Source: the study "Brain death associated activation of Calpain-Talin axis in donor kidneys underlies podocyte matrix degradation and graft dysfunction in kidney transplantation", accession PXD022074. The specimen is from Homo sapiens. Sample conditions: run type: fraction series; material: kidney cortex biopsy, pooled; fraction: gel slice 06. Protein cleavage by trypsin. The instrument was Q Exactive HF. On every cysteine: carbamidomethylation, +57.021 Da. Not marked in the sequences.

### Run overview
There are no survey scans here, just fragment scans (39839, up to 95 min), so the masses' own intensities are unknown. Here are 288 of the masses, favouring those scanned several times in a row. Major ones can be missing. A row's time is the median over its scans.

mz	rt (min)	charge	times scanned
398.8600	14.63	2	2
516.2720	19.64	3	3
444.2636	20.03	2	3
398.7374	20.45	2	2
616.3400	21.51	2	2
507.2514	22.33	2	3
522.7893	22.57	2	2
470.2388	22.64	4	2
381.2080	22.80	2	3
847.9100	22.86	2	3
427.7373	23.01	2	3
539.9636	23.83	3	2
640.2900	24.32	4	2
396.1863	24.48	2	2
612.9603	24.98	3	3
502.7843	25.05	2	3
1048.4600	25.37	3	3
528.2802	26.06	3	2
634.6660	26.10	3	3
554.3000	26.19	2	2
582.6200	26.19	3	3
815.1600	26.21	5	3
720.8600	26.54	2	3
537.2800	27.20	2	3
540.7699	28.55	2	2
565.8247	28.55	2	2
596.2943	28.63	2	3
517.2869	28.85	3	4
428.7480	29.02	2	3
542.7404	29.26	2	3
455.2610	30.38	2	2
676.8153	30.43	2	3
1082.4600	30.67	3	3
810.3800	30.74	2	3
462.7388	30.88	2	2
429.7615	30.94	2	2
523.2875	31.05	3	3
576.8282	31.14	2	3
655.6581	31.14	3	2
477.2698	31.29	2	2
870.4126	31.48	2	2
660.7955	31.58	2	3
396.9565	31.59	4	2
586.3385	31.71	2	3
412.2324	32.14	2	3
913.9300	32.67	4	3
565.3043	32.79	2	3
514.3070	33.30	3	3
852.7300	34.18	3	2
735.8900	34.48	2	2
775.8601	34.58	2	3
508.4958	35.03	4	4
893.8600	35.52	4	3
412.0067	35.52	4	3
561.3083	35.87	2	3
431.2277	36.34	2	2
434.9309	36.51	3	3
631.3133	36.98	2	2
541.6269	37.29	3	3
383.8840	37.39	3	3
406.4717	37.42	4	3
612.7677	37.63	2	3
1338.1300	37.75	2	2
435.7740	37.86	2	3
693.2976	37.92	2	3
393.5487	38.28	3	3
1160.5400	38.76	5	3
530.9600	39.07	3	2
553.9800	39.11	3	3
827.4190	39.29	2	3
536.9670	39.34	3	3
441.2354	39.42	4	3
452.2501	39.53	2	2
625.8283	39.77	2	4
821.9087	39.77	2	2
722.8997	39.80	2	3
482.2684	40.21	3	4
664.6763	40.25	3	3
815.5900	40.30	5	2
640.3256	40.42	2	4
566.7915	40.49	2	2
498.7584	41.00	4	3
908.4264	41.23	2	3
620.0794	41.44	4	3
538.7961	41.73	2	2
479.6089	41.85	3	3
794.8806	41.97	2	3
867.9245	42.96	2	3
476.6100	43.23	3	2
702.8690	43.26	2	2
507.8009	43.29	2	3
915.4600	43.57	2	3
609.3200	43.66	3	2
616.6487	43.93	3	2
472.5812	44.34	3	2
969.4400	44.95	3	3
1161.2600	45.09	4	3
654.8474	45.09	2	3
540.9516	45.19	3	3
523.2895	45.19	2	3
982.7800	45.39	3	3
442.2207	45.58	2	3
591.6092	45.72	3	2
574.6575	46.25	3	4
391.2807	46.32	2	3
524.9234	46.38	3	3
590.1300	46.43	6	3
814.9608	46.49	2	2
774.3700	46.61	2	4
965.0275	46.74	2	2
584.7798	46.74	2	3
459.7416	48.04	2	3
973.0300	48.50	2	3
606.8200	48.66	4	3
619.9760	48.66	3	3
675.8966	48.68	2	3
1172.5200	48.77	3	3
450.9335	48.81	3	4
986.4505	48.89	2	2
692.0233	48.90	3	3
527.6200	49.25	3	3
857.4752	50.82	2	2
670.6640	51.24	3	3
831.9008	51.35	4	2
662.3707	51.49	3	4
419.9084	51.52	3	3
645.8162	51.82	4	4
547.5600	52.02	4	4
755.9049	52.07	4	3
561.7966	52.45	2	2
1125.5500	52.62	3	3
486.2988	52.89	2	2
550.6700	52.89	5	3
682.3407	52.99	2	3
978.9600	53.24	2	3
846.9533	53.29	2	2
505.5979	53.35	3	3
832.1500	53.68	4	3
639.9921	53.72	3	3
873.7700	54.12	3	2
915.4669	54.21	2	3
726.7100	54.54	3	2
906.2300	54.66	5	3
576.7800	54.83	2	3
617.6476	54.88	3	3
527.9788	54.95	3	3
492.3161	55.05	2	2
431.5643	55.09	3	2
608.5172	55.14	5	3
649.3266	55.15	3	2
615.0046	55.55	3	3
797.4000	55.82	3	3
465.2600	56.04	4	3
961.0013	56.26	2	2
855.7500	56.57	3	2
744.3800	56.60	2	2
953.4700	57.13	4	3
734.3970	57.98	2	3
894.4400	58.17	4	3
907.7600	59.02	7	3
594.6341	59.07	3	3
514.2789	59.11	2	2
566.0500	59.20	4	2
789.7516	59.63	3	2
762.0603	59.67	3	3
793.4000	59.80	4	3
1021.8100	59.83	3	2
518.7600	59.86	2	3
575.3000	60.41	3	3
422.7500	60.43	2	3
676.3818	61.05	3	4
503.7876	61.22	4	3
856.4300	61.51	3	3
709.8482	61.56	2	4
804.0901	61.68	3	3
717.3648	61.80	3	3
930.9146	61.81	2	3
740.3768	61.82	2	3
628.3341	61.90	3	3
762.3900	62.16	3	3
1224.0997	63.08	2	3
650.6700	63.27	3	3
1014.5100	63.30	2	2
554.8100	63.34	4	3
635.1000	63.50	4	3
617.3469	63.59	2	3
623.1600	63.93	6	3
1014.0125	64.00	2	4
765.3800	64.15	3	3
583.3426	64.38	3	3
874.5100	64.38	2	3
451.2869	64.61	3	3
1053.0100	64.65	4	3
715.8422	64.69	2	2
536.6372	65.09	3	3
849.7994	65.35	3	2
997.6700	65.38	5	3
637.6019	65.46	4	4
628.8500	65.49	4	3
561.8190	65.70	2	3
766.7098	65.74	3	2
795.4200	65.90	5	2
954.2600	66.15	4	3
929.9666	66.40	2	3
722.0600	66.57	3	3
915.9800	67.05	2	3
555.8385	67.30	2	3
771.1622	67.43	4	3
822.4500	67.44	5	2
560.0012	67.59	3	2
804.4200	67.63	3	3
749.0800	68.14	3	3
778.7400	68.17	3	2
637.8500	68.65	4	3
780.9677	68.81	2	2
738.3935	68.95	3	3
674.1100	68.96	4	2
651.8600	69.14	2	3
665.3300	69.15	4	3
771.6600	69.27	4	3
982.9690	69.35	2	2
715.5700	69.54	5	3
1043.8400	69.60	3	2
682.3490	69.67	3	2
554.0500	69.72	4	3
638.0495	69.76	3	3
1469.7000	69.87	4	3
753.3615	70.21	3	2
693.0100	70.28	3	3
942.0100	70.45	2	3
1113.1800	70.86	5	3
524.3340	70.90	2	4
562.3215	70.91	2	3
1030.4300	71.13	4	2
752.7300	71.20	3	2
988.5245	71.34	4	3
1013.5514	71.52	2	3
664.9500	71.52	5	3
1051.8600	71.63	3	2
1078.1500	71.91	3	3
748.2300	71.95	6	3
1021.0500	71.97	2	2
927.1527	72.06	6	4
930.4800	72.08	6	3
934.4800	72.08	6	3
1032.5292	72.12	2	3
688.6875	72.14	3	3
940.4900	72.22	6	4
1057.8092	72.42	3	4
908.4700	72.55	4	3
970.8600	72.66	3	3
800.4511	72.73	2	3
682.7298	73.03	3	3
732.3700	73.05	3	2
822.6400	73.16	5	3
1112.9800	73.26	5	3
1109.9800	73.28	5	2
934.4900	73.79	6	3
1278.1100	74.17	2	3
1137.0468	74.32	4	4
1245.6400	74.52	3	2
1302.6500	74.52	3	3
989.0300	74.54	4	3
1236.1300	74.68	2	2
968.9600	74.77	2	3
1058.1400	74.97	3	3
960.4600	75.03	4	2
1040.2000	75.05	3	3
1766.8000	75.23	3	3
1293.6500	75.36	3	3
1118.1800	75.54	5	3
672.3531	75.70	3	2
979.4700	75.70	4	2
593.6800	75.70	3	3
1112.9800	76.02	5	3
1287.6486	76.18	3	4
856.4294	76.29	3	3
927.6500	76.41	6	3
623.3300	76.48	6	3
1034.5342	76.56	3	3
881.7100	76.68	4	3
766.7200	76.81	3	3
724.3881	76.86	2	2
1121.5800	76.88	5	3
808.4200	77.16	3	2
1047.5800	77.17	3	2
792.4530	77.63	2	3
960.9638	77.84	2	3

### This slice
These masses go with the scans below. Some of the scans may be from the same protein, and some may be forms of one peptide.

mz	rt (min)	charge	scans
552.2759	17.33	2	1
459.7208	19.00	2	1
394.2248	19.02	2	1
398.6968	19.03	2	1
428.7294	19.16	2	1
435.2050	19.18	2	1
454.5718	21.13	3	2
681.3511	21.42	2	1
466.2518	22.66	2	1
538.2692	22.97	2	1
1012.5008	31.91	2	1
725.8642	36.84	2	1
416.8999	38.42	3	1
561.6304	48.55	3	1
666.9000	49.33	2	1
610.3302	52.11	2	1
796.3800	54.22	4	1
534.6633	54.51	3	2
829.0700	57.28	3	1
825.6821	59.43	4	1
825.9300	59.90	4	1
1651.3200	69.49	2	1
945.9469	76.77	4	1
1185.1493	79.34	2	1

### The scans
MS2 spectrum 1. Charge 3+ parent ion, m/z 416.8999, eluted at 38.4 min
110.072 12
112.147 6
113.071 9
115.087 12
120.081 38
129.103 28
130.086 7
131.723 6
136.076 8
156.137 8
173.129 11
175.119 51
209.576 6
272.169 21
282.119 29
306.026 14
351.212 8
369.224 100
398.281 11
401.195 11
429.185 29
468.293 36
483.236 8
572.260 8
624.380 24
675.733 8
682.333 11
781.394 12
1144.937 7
Ions assigned: 110.072 -> imm. H | 120.081 -> imm. F | 175.119 -> y1 | 272.169 -> y2 | 282.119 -> b3 | 351.212 -> y3-H2O | 369.224 -> y3 | 401.195 -> a4 | 429.185 -> b4 | 468.293 -> y4 | 624.380 -> y6 | 682.333 -> b7 | 781.394 -> b8
Peptide: GSHFPVGVVPPR - confident, 99%
Source protein: Pleckstrin homology domain-containing family A member 5 (PLEKHA5, Q9HAU0)

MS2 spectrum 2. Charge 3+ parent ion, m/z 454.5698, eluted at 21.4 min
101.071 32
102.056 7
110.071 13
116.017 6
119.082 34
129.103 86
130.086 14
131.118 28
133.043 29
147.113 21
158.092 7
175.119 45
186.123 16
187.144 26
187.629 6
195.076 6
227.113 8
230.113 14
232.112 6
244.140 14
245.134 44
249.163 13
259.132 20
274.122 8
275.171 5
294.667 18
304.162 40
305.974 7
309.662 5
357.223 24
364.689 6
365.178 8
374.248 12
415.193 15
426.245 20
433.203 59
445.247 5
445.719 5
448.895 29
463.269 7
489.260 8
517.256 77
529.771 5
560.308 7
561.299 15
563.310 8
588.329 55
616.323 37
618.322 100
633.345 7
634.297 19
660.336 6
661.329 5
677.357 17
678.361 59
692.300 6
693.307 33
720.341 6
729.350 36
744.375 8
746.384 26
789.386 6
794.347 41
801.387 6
Ions assigned: 101.071 -> imm. Q | 102.056 -> imm. E | 133.043 -> imm. C(cam) | 158.092 -> y1-NH3 | 175.119 -> y1 | 186.123 -> internal GK | 227.113 -> b2-NH3 | 244.140 -> b2 | 259.132 -> b4++ | 274.122 -> internal IC | 304.162 -> y2 | 309.662 -> y5++ | 357.223 -> b3 | 364.689 -> y6-H2O++ | 365.178 -> y6-NH3++ | 415.193 -> y3-H2O | 433.203 -> y3 | 448.895 -> p-NH3+++ | 489.260 -> a4 | 517.256 -> b4 | 529.771 -> b9++ | 561.299 -> y4 | 588.329 -> a5 | 616.323 -> b5 | 618.322 -> y5 | 729.350 -> y6-NH3 | 744.375 -> b6 | 746.384 -> y6
Peptide: SRICVQGKEER - confident, 99%
Source protein: Unconventional myosin-VI (MYO6, Q9UM54)

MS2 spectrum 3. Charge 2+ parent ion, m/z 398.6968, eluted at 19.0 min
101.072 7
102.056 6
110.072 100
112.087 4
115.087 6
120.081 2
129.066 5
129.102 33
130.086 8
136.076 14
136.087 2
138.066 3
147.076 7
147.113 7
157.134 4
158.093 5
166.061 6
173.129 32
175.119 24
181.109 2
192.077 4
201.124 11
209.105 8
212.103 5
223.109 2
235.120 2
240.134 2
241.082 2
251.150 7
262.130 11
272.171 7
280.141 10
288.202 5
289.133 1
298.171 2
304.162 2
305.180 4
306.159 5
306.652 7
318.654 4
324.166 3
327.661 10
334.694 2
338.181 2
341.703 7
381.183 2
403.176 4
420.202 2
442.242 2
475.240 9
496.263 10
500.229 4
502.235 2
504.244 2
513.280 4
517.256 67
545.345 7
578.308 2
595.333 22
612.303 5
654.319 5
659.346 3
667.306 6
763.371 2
Ions assigned: 110.072 -> imm. H | 112.087 -> imm. R-NH3 | 115.087 -> a2 | 158.093 -> y1-NH3 | 175.119 -> y1 | 181.109 -> internal AH-CO | 209.105 -> internal AH | 212.103 -> internal PN | 235.120 -> internal HP | 262.130 -> b3-H2O | 280.141 -> b3 | 289.133 -> y2-NH3 | 306.159 -> y2 | 327.661 -> y5++ | 403.176 -> y3-NH3 | 420.202 -> y3 | 500.229 -> y4-NH3 | 517.256 -> y4 | 654.319 -> y5
Peptide: AAHPNMR - confident, 99%
Source protein: Pleckstrin homology domain-containing family A member 5 (PLEKHA5, Q9HAU0)

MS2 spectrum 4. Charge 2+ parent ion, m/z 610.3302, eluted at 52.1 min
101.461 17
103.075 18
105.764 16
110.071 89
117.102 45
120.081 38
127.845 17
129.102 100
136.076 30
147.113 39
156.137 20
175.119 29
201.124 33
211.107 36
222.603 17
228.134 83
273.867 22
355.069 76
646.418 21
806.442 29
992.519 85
Ions assigned: 129.102 -> y1-H2O | 147.113 -> y1 | 211.107 -> b2-NH3 | 228.134 -> b2 | 646.418 -> y6 | 806.442 -> y7 | 992.519 -> y8
Peptide: VQWCSLSVIK - fairly confident, 90%
Source protein: Unconventional myosin-VI (MYO6, Q9UM54)

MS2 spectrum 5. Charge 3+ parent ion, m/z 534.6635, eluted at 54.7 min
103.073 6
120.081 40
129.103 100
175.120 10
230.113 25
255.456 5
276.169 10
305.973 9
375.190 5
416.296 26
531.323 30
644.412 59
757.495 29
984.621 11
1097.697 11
Ions assigned: 120.081 -> imm. F | 175.120 -> y1 | 230.113 -> internal TQ | 276.169 -> b2 | 416.296 -> y3 | 531.323 -> y4 | 644.412 -> y5 | 757.495 -> y6 | 984.621 -> y8 | 1097.697 -> y9
Peptide: FKTQLNLLLDKLR - confident, 99%
Source protein: Unconventional myosin-VI (MYO6, Q9UM54)

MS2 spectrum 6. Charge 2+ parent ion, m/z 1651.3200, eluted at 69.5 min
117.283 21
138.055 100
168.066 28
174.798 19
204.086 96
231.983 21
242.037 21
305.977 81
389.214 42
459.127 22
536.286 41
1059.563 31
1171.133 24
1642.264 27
Ions assigned: 389.214 -> y4 | 536.286 -> y5 | 1059.563 -> y10
Peptide: YLTESYGTGQDIDDRIVEANPLLEAFGNAK at M+2 - tentative, 55%
Source protein: Unconventional myosin-VI (MYO6, Q9UM54), if the peptide is right

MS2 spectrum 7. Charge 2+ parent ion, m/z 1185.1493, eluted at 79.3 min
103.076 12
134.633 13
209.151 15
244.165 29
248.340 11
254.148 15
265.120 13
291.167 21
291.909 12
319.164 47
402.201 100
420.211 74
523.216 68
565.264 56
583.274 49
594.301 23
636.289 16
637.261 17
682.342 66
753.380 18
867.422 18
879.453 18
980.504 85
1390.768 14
Ions assigned: 244.165 -> y2 | 291.167 -> a2 | 319.164 -> b2 | 402.201 -> b3-H2O | 420.211 -> b3 | 523.216 -> internal PYFD | 565.264 -> b4-H2O | 583.274 -> b4 | 682.342 -> b5 | 753.380 -> b6 | 867.422 -> b7 | 879.453 -> y7 | 980.504 -> b8
Peptide: [+42.0106]-IYTYVANILIAVNPYFDIPK - tentative, 40%
Source protein: Unconventional myosin-VI (MYO6, Q9UM54), if the peptide is right

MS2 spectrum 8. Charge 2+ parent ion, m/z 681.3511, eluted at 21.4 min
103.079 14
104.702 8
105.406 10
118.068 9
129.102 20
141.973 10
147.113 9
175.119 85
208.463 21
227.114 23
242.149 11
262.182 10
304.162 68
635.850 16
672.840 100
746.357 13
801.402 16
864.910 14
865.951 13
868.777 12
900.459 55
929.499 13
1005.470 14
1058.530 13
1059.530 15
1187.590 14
Ions assigned: 175.119 -> y1 | 227.114 -> b2-NH3 | 304.162 -> y2 | 672.840 -> p-NH3++ | 801.402 -> b7 | 929.499 -> b8 | 1005.470 -> y8 | 1058.530 -> b9 | 1059.530 -> b9 iso1 | 1187.590 -> b10
Peptide: SRICVQGKEER - confident, 99%
Source protein: Unconventional myosin-VI (MYO6, Q9UM54)

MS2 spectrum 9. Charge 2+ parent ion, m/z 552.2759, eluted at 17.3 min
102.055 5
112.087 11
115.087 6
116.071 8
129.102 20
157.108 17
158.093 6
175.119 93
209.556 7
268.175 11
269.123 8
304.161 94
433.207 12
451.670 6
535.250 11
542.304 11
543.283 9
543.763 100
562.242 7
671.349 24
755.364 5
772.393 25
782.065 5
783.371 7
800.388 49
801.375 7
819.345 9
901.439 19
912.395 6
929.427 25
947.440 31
Ions assigned: 102.055 -> imm. E | 112.087 -> imm. R-NH3 | 157.108 -> y1-H2O | 158.093 -> y1-NH3 | 175.119 -> y1 | 268.175 -> b2-NH3 | 304.161 -> y2 | 433.207 -> y3 | 542.304 -> b4 | 543.763 -> p-NH3++ | 562.242 -> y4 | 671.349 -> b5 | 772.393 -> a6 | 783.371 -> b6-NH3 | 800.388 -> b6 | 819.345 -> y6 | 901.439 -> a7 | 912.395 -> b7-NH3 | 929.427 -> b7 | 947.440 -> y7
Peptide: RKQEEEER - confident, 99%
Source protein: Unconventional myosin-VI (MYO6, Q9UM54)

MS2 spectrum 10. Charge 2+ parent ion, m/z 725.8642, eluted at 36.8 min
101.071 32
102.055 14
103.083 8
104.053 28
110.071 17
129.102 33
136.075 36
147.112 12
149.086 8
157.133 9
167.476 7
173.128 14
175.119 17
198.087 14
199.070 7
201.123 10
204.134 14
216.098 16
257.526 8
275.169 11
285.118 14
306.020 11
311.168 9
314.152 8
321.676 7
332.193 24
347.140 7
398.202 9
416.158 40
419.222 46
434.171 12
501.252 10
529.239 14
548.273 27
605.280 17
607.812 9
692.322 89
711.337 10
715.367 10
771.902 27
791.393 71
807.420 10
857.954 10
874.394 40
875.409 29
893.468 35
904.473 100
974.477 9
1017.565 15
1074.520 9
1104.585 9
Ions assigned: 101.071 -> imm. Q | 102.055 -> imm. E | 104.053 -> imm. M | 129.102 -> y1-H2O | 147.112 -> y1 | 173.128 -> internal SI-CO | 198.087 -> internal SQ-H2O | 201.123 -> internal SI | 204.134 -> y2 | 216.098 -> internal SQ | 275.169 -> y3 | 332.193 -> y4 | 347.140 -> b3 | 416.158 -> b4-H2O | 419.222 -> y5 | 434.171 -> b4 | 529.239 -> b5-H2O | 548.273 -> y6 | 605.280 -> y7 | 607.812 -> y13-H2O++ | 692.322 -> y8 | 791.393 -> y9 | 904.473 -> y10 | 1017.565 -> y11 | 1104.585 -> y12
Peptide: MSQSIIVSGESGAGK - confident, 99%
Source protein: Unconventional myosin-VI (MYO6, Q9UM54)

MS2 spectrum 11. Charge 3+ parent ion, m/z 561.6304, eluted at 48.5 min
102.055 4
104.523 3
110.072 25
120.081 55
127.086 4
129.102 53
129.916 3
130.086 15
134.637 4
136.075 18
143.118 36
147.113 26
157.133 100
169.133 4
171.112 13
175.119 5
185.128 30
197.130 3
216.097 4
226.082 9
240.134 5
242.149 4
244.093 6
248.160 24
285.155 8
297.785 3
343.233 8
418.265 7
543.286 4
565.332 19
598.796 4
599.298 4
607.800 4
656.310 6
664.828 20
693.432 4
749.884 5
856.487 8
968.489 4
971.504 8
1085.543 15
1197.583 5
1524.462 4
Ions assigned: 102.055 -> imm. E | 120.081 -> imm. F | 129.102 -> y1-H2O | 130.086 -> y1-NH3 | 136.075 -> imm. Y | 143.118 -> internal LG-CO | 147.113 -> y1 | 157.133 -> a2 | 171.112 -> internal LG | 185.128 -> b2 | 216.097 -> internal NE-CO | 226.082 -> internal NE-H2O | 242.149 -> b3 | 244.093 -> internal NE | 248.160 -> y2 | 285.155 -> internal GLN | 343.233 -> y3-H2O | 418.265 -> y4 | 543.286 -> y9++ | 565.332 -> y5 | 598.796 -> y10-H2O++ | 599.298 -> y10-NH3++ | 607.800 -> y10++ | 656.310 -> y11-NH3++ | 664.828 -> y11++ | 693.432 -> y6 | 749.884 -> y13++ | 856.487 -> y7 | 971.504 -> y8 | 1085.543 -> y9 | 1197.583 -> y10-NH3
Peptide: ALGLNENDYKFGLTK - confident, 99%
Source protein: Unconventional myosin-VI (MYO6, Q9UM54)

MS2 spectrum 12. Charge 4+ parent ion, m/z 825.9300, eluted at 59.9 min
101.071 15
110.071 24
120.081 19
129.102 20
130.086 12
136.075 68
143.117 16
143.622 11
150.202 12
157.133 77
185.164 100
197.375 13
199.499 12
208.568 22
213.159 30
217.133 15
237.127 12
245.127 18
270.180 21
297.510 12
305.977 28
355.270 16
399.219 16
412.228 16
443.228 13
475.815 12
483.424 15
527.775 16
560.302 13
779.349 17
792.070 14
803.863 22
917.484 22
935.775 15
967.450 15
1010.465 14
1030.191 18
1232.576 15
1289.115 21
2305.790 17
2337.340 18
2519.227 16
Ions assigned: 101.071 -> imm. Q | 110.071 -> imm. H | 120.081 -> imm. F | 129.102 -> y1-H2O | 130.086 -> y1-NH3 | 185.164 -> a2 | 213.159 -> b2 | 270.180 -> b3 | 412.228 -> y3 | 527.775 -> y9++ | 917.484 -> y8 | 935.775 -> y24+++ | 1030.191 -> y27+++ | 1232.576 -> y21++ | 1289.115 -> y22++
Peptide: LVGILDILDEEN[+0.9840]RLPQPSDQHFTSAVHQK - tentative, 50% or LVGILDILDEENRLPQPSDQ[+0.9840]HFTSAVHQK - doubtful, 15% or LVGILDILDEENRLPQ[+0.9840]PSDQHFTSAVHQK - doubtful, 10%
These differ only in where the modification sits.
Source protein: Unconventional myosin-VI (MYO6, Q9UM54), if the peptide is right

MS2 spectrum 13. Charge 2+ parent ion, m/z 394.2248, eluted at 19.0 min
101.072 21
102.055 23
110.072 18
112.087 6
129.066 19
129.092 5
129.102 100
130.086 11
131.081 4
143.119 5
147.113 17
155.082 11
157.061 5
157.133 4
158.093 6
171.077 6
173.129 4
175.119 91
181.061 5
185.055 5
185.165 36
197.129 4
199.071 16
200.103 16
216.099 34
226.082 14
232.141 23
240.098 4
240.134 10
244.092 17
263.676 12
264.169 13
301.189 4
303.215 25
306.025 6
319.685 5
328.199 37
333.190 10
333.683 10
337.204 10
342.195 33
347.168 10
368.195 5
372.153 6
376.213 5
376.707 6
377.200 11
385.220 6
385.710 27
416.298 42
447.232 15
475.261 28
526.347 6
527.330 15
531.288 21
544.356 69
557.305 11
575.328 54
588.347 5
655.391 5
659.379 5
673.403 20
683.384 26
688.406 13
Ions assigned: 101.072 -> a2 | 112.087 -> imm. R-NH3 | 129.066 -> b2 | 158.093 -> y1-NH3 | 175.119 -> y1 | 200.103 -> b3 | 232.141 -> y2 | 347.168 -> y3 | 385.220 -> p-H2O++ | 385.710 -> p-NH3++ | 475.261 -> y4 | 588.347 -> y5 | 659.379 -> y6
Peptide: GAAIKDGR - confident, 99%
Source protein: Partitioning defective 3 homolog B (PARD3B, Q8TEW8)

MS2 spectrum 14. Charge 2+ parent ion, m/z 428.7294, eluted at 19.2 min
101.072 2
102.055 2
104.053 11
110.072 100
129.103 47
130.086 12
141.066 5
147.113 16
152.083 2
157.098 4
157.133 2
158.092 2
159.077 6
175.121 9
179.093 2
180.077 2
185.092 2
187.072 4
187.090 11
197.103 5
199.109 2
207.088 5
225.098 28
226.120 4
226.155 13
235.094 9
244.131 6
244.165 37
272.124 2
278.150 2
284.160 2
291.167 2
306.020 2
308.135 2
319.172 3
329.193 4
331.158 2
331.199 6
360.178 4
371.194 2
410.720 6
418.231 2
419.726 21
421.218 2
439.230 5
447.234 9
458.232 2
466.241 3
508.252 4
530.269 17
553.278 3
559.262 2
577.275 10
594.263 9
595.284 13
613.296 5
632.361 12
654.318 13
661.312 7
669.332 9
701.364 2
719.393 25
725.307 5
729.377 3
Ions assigned: 110.072 -> imm. H | 129.103 -> y1-H2O | 130.086 -> y1-NH3 | 147.113 -> y1 | 157.098 -> internal SP-CO | 185.092 -> internal SP | 197.103 -> a2 | 207.088 -> b2-H2O | 225.098 -> b2 | 226.155 -> y2-H2O | 244.165 -> y2 | 272.124 -> internal SSP | 308.135 -> b3-H2O | 331.199 -> y3 | 418.231 -> y4 | 419.726 -> p-H2O++ | 421.218 -> b4-H2O | 439.230 -> b4 | 508.252 -> b5-H2O | 595.284 -> b6-H2O | 613.296 -> b6 | 632.361 -> y6 | 719.393 -> y7
Peptide: HSTLSSPK - confident, 99%
Source protein: Pleckstrin homology domain-containing family A member 5 (PLEKHA5, Q9HAU0)
Probably co-isolated: MMM[+15.9949]QSGR, charge 2, m/z 428.68; its peaks: 319.172 -> y3 | 447.234 -> y4 | 594.263 -> y5 | 725.307 -> y6

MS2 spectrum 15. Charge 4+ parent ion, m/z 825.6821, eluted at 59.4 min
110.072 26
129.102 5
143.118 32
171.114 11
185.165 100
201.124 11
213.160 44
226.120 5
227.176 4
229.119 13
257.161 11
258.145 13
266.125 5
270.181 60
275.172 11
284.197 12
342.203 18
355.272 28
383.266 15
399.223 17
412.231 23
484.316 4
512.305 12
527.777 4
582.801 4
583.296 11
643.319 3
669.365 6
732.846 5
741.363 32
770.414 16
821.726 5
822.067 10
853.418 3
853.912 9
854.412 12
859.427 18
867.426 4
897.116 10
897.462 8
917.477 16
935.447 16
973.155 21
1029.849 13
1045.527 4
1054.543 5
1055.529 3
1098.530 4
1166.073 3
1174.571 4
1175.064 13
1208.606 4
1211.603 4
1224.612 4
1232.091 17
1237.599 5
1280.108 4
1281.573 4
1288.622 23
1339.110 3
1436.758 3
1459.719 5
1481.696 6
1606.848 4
Ions assigned: 110.072 -> imm. H | 129.102 -> y1-H2O | 143.118 -> internal GI-CO | 171.114 -> internal GI | 185.165 -> a2 | 201.124 -> internal LD-CO | 213.160 -> b2 | 226.120 -> internal PQ | 227.176 -> internal IL | 229.119 -> internal LD | 257.161 -> y2-H2O | 258.145 -> y2-NH3 | 266.125 -> internal QH | 270.181 -> b3 | 275.172 -> y2 | 284.197 -> internal GIL | 342.203 -> internal ILD | 355.272 -> a4 | 383.266 -> b4 | 399.223 -> internal GILD | 412.231 -> y3 | 527.777 -> y9++ | 582.801 -> y10-H2O++ | 583.296 -> y10-NH3++ | 669.365 -> y6 | 732.846 -> y13-NH3++ | 741.363 -> y13++ | 770.414 -> y7 | 821.726 -> y21+++ | 822.067 -> y21+++ iso1 | 853.912 -> y15++ | 854.412 -> y15++ iso1 | 859.427 -> y22+++ | 897.116 -> y23+++ | 917.477 -> y8 | 935.447 -> y24+++ | 973.155 -> y25+++ | 1029.849 -> y27+++ | 1045.527 -> y18++ | 1054.543 -> y9 | 1166.073 -> y20-NH3++ | 1174.571 -> y20++ | 1232.091 -> y21++ | 1280.108 -> y22-NH3++ | 1288.622 -> y22++ | 1481.696 -> y13
Peptide: LVGILDILDEENRLPQPSDQHFTSAVHQK - confident, 99%
Source protein: Unconventional myosin-VI (MYO6, Q9UM54)

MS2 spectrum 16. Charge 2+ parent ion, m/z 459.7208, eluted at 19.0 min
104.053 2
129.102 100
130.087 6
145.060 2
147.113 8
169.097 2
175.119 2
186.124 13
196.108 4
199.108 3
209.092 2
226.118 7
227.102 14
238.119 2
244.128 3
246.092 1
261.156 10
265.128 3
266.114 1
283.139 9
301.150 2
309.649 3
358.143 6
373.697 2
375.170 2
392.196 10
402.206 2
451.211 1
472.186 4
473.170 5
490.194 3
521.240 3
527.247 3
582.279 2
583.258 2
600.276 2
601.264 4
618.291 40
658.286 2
Ions assigned: 104.053 -> imm. M | 129.102 -> y1-H2O | 130.087 -> y1-NH3 | 145.060 -> a2 | 147.113 -> y1 | 244.128 -> y2-NH3 | 261.156 -> y2 | 283.139 -> b3-H2O | 301.150 -> b3 | 309.649 -> y5++ | 358.143 -> internal PEM | 373.697 -> y6++ | 375.170 -> y3-NH3 | 392.196 -> y3 | 402.206 -> y7++ | 451.211 -> p-NH3++ | 472.186 -> internal PEMN | 521.240 -> y4 | 527.247 -> b5 | 600.276 -> y5-H2O | 601.264 -> y5-NH3 | 618.291 -> y5 | 658.286 -> b6
Peptide: DGKPEMNK - confident, 99%
Source protein: Unconventional myosin-VI (MYO6, Q9UM54)

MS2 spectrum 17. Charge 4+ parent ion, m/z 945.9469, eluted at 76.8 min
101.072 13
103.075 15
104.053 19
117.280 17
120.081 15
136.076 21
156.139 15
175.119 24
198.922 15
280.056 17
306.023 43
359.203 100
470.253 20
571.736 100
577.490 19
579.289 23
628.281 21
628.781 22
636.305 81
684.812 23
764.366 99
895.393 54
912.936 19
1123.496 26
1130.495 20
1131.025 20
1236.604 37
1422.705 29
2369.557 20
Ions assigned: 101.072 -> imm. Q | 104.053 -> imm. M | 120.081 -> imm. F | 136.076 -> imm. Y | 175.119 -> y1 | 359.203 -> y3 | 571.736 -> b10++ | 579.289 -> y5 | 628.281 -> b11++ | 628.781 -> b11++ iso1 | 636.305 -> y6 | 684.812 -> b12++ | 764.366 -> y7 | 895.393 -> y8 | 912.936 -> b16++ | 1130.495 -> b20++ | 1236.604 -> y11 | 1422.705 -> y13
Peptide: M[+15.9949]TSHHFEGAQILSQLQCSGMVSVLDLMQGGYPSR - fairly confident, 90%
Source protein: Unconventional myosin-VI (MYO6, Q9UM54)

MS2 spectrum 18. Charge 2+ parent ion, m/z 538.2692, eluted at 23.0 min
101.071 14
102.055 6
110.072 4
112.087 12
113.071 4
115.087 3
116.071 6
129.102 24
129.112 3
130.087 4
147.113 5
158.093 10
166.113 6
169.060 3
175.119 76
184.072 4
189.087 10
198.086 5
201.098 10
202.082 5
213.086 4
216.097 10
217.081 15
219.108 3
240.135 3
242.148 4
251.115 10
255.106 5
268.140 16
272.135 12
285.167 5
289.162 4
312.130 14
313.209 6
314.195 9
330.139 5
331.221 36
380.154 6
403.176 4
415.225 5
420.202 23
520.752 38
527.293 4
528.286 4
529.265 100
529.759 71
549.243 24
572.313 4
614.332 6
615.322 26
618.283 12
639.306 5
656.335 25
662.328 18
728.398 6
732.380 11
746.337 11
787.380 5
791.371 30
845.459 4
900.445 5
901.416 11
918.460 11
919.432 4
Ions assigned: 101.071 -> a1 | 102.055 -> imm. E | 112.087 -> imm. R-NH3 | 129.112 -> imm. R | 158.093 -> y1-NH3 | 175.119 -> y1 | 268.140 -> b2-NH3 | 272.135 -> y2-NH3 | 285.167 -> b2 | 289.162 -> y2 | 403.176 -> y3-NH3 | 420.202 -> y3 | 527.293 -> b4 | 529.265 -> p-H2O++ | 529.759 -> p-NH3++ | 549.243 -> y4 | 639.306 -> b5-NH3 | 656.335 -> b5 | 662.328 -> y5 | 787.380 -> b6 | 791.371 -> y6 | 901.416 -> b7
Peptide: QREIEMNR - confident, 99%
Source protein: Unconventional myosin-VI (MYO6, Q9UM54)

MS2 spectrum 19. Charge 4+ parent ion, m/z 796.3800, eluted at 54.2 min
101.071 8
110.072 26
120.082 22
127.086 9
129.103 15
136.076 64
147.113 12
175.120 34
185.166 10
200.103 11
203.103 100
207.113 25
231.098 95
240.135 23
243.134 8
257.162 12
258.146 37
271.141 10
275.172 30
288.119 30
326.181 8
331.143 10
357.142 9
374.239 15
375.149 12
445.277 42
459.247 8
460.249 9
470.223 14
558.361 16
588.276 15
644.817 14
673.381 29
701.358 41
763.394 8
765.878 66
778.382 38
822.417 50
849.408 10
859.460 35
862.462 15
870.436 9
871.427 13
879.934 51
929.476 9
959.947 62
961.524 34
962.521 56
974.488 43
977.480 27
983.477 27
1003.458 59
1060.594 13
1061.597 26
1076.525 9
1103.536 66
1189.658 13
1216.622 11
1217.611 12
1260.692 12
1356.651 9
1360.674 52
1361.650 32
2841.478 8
Ions assigned: 110.072 -> imm. H | 120.082 -> imm. F | 136.076 -> imm. Y | 175.120 -> y1 | 207.113 -> a2 | 459.247 -> y3 | 588.276 -> y9++ | 644.817 -> y10++ | 701.358 -> y11++ | 765.878 -> y12++ | 822.417 -> y13++ | 849.408 -> b7 | 871.427 -> y14-NH3++ | 879.934 -> y14++ | 959.947 -> y15++ | 983.477 -> y24+++ | 1003.458 -> y16++ | 1076.525 -> b9
Peptide: YAELRDTINTSCDIELLAACREEFHR - confident, 99%
Source protein: Unconventional myosin-VI (MYO6, Q9UM54)

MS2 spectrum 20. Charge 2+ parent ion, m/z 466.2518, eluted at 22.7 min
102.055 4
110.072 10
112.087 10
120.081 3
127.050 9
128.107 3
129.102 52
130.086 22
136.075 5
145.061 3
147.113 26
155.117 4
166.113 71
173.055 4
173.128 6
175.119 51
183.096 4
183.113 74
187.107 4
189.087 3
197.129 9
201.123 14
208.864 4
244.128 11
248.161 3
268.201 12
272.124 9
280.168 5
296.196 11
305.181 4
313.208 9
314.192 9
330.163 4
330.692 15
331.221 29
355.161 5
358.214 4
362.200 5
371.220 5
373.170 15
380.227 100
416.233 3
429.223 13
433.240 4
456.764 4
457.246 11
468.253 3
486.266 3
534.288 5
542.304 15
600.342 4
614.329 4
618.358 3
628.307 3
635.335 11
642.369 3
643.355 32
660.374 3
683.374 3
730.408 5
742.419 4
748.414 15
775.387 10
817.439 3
Ions assigned: 112.087 -> imm. R-NH3 | 145.061 -> a2 | 173.055 -> b2 | 173.128 -> internal VT-CO | 175.119 -> y1 | 183.113 -> internal VT-H2O | 201.123 -> internal VT | 244.128 -> a3 | 272.124 -> b3 | 280.168 -> y4++ | 313.208 -> y2-H2O | 314.192 -> y2-NH3 | 330.163 -> internal TID | 330.692 -> y5++ | 331.221 -> y2 | 355.161 -> b4-H2O | 371.220 -> y6-H2O++ | 373.170 -> b4 | 380.227 -> y6++ | 429.223 -> y3-NH3 | 457.246 -> p-H2O++ | 486.266 -> internal TIDR | 542.304 -> y4-NH3 | 642.369 -> y5-H2O | 643.355 -> y5-NH3 | 660.374 -> y5 | 742.419 -> y6-NH3
Peptide: GDVTIDRR - fairly confident, 95%
Source protein: Pleckstrin homology domain-containing family A member 5 (PLEKHA5, Q9HAU0)

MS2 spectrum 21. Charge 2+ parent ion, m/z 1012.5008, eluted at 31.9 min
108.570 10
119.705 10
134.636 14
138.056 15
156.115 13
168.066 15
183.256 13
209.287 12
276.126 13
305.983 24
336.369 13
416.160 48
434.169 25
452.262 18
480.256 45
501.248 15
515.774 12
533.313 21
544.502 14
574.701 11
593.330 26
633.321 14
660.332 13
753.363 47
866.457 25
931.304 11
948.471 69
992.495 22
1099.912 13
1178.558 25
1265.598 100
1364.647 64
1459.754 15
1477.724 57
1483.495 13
Relative to scan 10, the neutral mass is about 573.27 Da heavier. The peaks in common include that scan's b4. Moved by the same mass: that scan's y5 to 992.495 (y10 here), y7 to 1178.558 (y12 here), y8 to 1265.598 (y13 here), y9 to 1364.647 (y14 here), y10 to 1477.724 (y15 here).
Ions assigned: 416.160 -> b4-H2O | 434.169 -> b4 | 660.332 -> b6 | 992.495 -> y10 | 1178.558 -> y12 | 1265.598 -> y13 | 1364.647 -> y14 | 1459.754 -> y15-H2O | 1477.724 -> y15
Peptide: MSQSIIVSGESGAGKTENTK - fairly confident, 90%
Source protein: Unconventional myosin-VI (MYO6, Q9UM54)

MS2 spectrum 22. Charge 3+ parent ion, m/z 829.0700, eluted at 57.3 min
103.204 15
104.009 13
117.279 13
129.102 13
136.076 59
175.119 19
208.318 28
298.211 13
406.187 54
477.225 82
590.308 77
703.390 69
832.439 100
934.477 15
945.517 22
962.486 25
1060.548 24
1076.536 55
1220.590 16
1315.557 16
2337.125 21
Ions assigned: 136.076 -> imm. Y | 175.119 -> y1 | 298.211 -> internal LLA | 406.187 -> y3 | 590.308 -> y5 | 703.390 -> y6 | 832.439 -> y7 | 945.517 -> y8 | 962.486 -> b8 | 1060.548 -> y9 | 1076.536 -> b9 | 1220.590 -> y10
Peptide: YAELRDTINTSCDIELLAACR at M+1 - confident, 99%
Source protein: Unconventional myosin-VI (MYO6, Q9UM54)

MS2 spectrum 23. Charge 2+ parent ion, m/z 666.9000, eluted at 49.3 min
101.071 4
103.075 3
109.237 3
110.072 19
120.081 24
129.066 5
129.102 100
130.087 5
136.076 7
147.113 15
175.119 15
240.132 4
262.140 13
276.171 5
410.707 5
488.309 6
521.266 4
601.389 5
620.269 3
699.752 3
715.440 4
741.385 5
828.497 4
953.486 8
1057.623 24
Against scan 5, the neutral mass is about 269.18 Da lighter. Shared peaks include that scan's b2. Shifted by that mass: scan 5's y3 to 147.113 (y1 here), y4 to 262.140 (y2 here), y6 to 488.309 (y4 here), y8 to 715.440 (y6 here).
Ions assigned: 101.071 -> imm. Q | 120.081 -> imm. F | 129.102 -> y1-H2O | 130.087 -> y1-NH3 | 147.113 -> y1 | 262.140 -> y2 | 276.171 -> b2 | 488.309 -> y4 | 601.389 -> y5 | 715.440 -> y6 | 1057.623 -> y9
Peptide: FKTQLNLLLDK - confident, 99%
Source protein: Unconventional myosin-VI (MYO6, Q9UM54)

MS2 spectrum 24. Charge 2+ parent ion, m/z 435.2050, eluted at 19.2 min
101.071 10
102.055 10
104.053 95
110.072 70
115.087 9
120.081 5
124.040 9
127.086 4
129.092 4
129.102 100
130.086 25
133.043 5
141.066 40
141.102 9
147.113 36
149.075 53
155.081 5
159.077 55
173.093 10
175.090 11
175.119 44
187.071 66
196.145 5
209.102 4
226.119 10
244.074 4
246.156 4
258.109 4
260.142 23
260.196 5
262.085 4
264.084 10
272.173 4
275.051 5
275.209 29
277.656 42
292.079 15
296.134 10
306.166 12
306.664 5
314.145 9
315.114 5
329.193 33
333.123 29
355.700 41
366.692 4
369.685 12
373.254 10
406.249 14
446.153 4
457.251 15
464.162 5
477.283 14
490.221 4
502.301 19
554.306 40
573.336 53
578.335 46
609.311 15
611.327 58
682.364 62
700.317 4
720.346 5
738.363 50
Ions assigned: 104.053 -> imm. M | 129.102 -> y1-H2O | 130.086 -> y1-NH3 | 133.043 -> imm. C(cam) | 147.113 -> y1 | 264.084 -> a2 | 275.209 -> y2 | 292.079 -> b2 | 315.114 -> internal CTA-H2O | 333.123 -> internal CTA | 369.685 -> y6++ | 406.249 -> y3 | 446.153 -> b4-H2O | 464.162 -> b4 | 477.283 -> y4 | 578.335 -> y5 | 720.346 -> y6-H2O | 738.363 -> y6
Peptide: MCTAMKK - confident, 99%
Source protein: Unconventional myosin-VI (MYO6, Q9UM54)

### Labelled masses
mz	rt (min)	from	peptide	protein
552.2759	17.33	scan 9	RKQEEEER	MYO6
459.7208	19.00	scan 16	DGKPEMNK	MYO6
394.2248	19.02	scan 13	GAAIKDGR	PARD3B
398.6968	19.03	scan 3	AAHPNMR	PLEKHA5
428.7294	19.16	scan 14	HSTLSSPK	PLEKHA5
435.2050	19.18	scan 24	MCTAMKK	MYO6
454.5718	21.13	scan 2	SRICVQGKEER	MYO6
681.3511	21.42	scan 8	SRICVQGKEER	MYO6
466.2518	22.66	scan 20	GDVTIDRR	PLEKHA5
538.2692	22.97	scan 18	QREIEMNR	MYO6
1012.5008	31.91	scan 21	MSQSIIVSGESGAGKTENTK	MYO6
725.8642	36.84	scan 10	MSQSIIVSGESGAGK	MYO6
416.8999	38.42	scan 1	GSHFPVGVVPPR	PLEKHA5
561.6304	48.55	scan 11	ALGLNENDYKFGLTK	MYO6
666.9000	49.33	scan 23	FKTQLNLLLDK	MYO6
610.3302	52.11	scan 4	VQWCSLSVIK	MYO6
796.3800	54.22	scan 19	YAELRDTINTSCDIELLAACREEFHR	MYO6
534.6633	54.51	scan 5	FKTQLNLLLDKLR	MYO6
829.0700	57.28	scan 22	YAELRDTINTSCDIELLAACR at M+1	MYO6
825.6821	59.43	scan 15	LVGILDILDEENRLPQPSDQHFTSAVHQK	MYO6
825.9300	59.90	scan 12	LVGILDILDEEN[+0.9840]RLPQPSDQHFTSAVHQK (uncertain)	MYO6, if the peptide is right
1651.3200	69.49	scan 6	YLTESYGTGQDIDDRIVEANPLLEAFGNAK at M+2 (uncertain)	MYO6, if the peptide is right
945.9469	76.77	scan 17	M[+15.9949]TSHHFEGAQILSQLQCSGMVSVLDLMQGGYPSR	MYO6
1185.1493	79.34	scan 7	[+42.0106]-IYTYVANILIAVNPYFDIPK (only a guess)	MYO6, if the peptide is right

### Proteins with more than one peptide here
- Scans 1, 3, 14 and 20: 4 peptides of Pleckstrin homology domain-containing family A member 5 (PLEKHA5, Q9HAU0). These scans cover residues 238-244, 521-528, 573-580 and 841-852 of its 1116 residues.
- Scans 2, 4, 5, 8, 9, 10, 11, 15, 16, 17, 18, 19, 21, 22, 23 and 24: 15 peptides of Unconventional myosin-VI (MYO6, Q9UM54). These scans cover residues 143-162, 233-243, 320-326, 522-550, 647-659, 675-708, 741-755, 796-805, 862-869, 964-971, 1091-1116 and 1168-1175 of its 1294 residues. Scans 6, 7 and 12 may belong here too.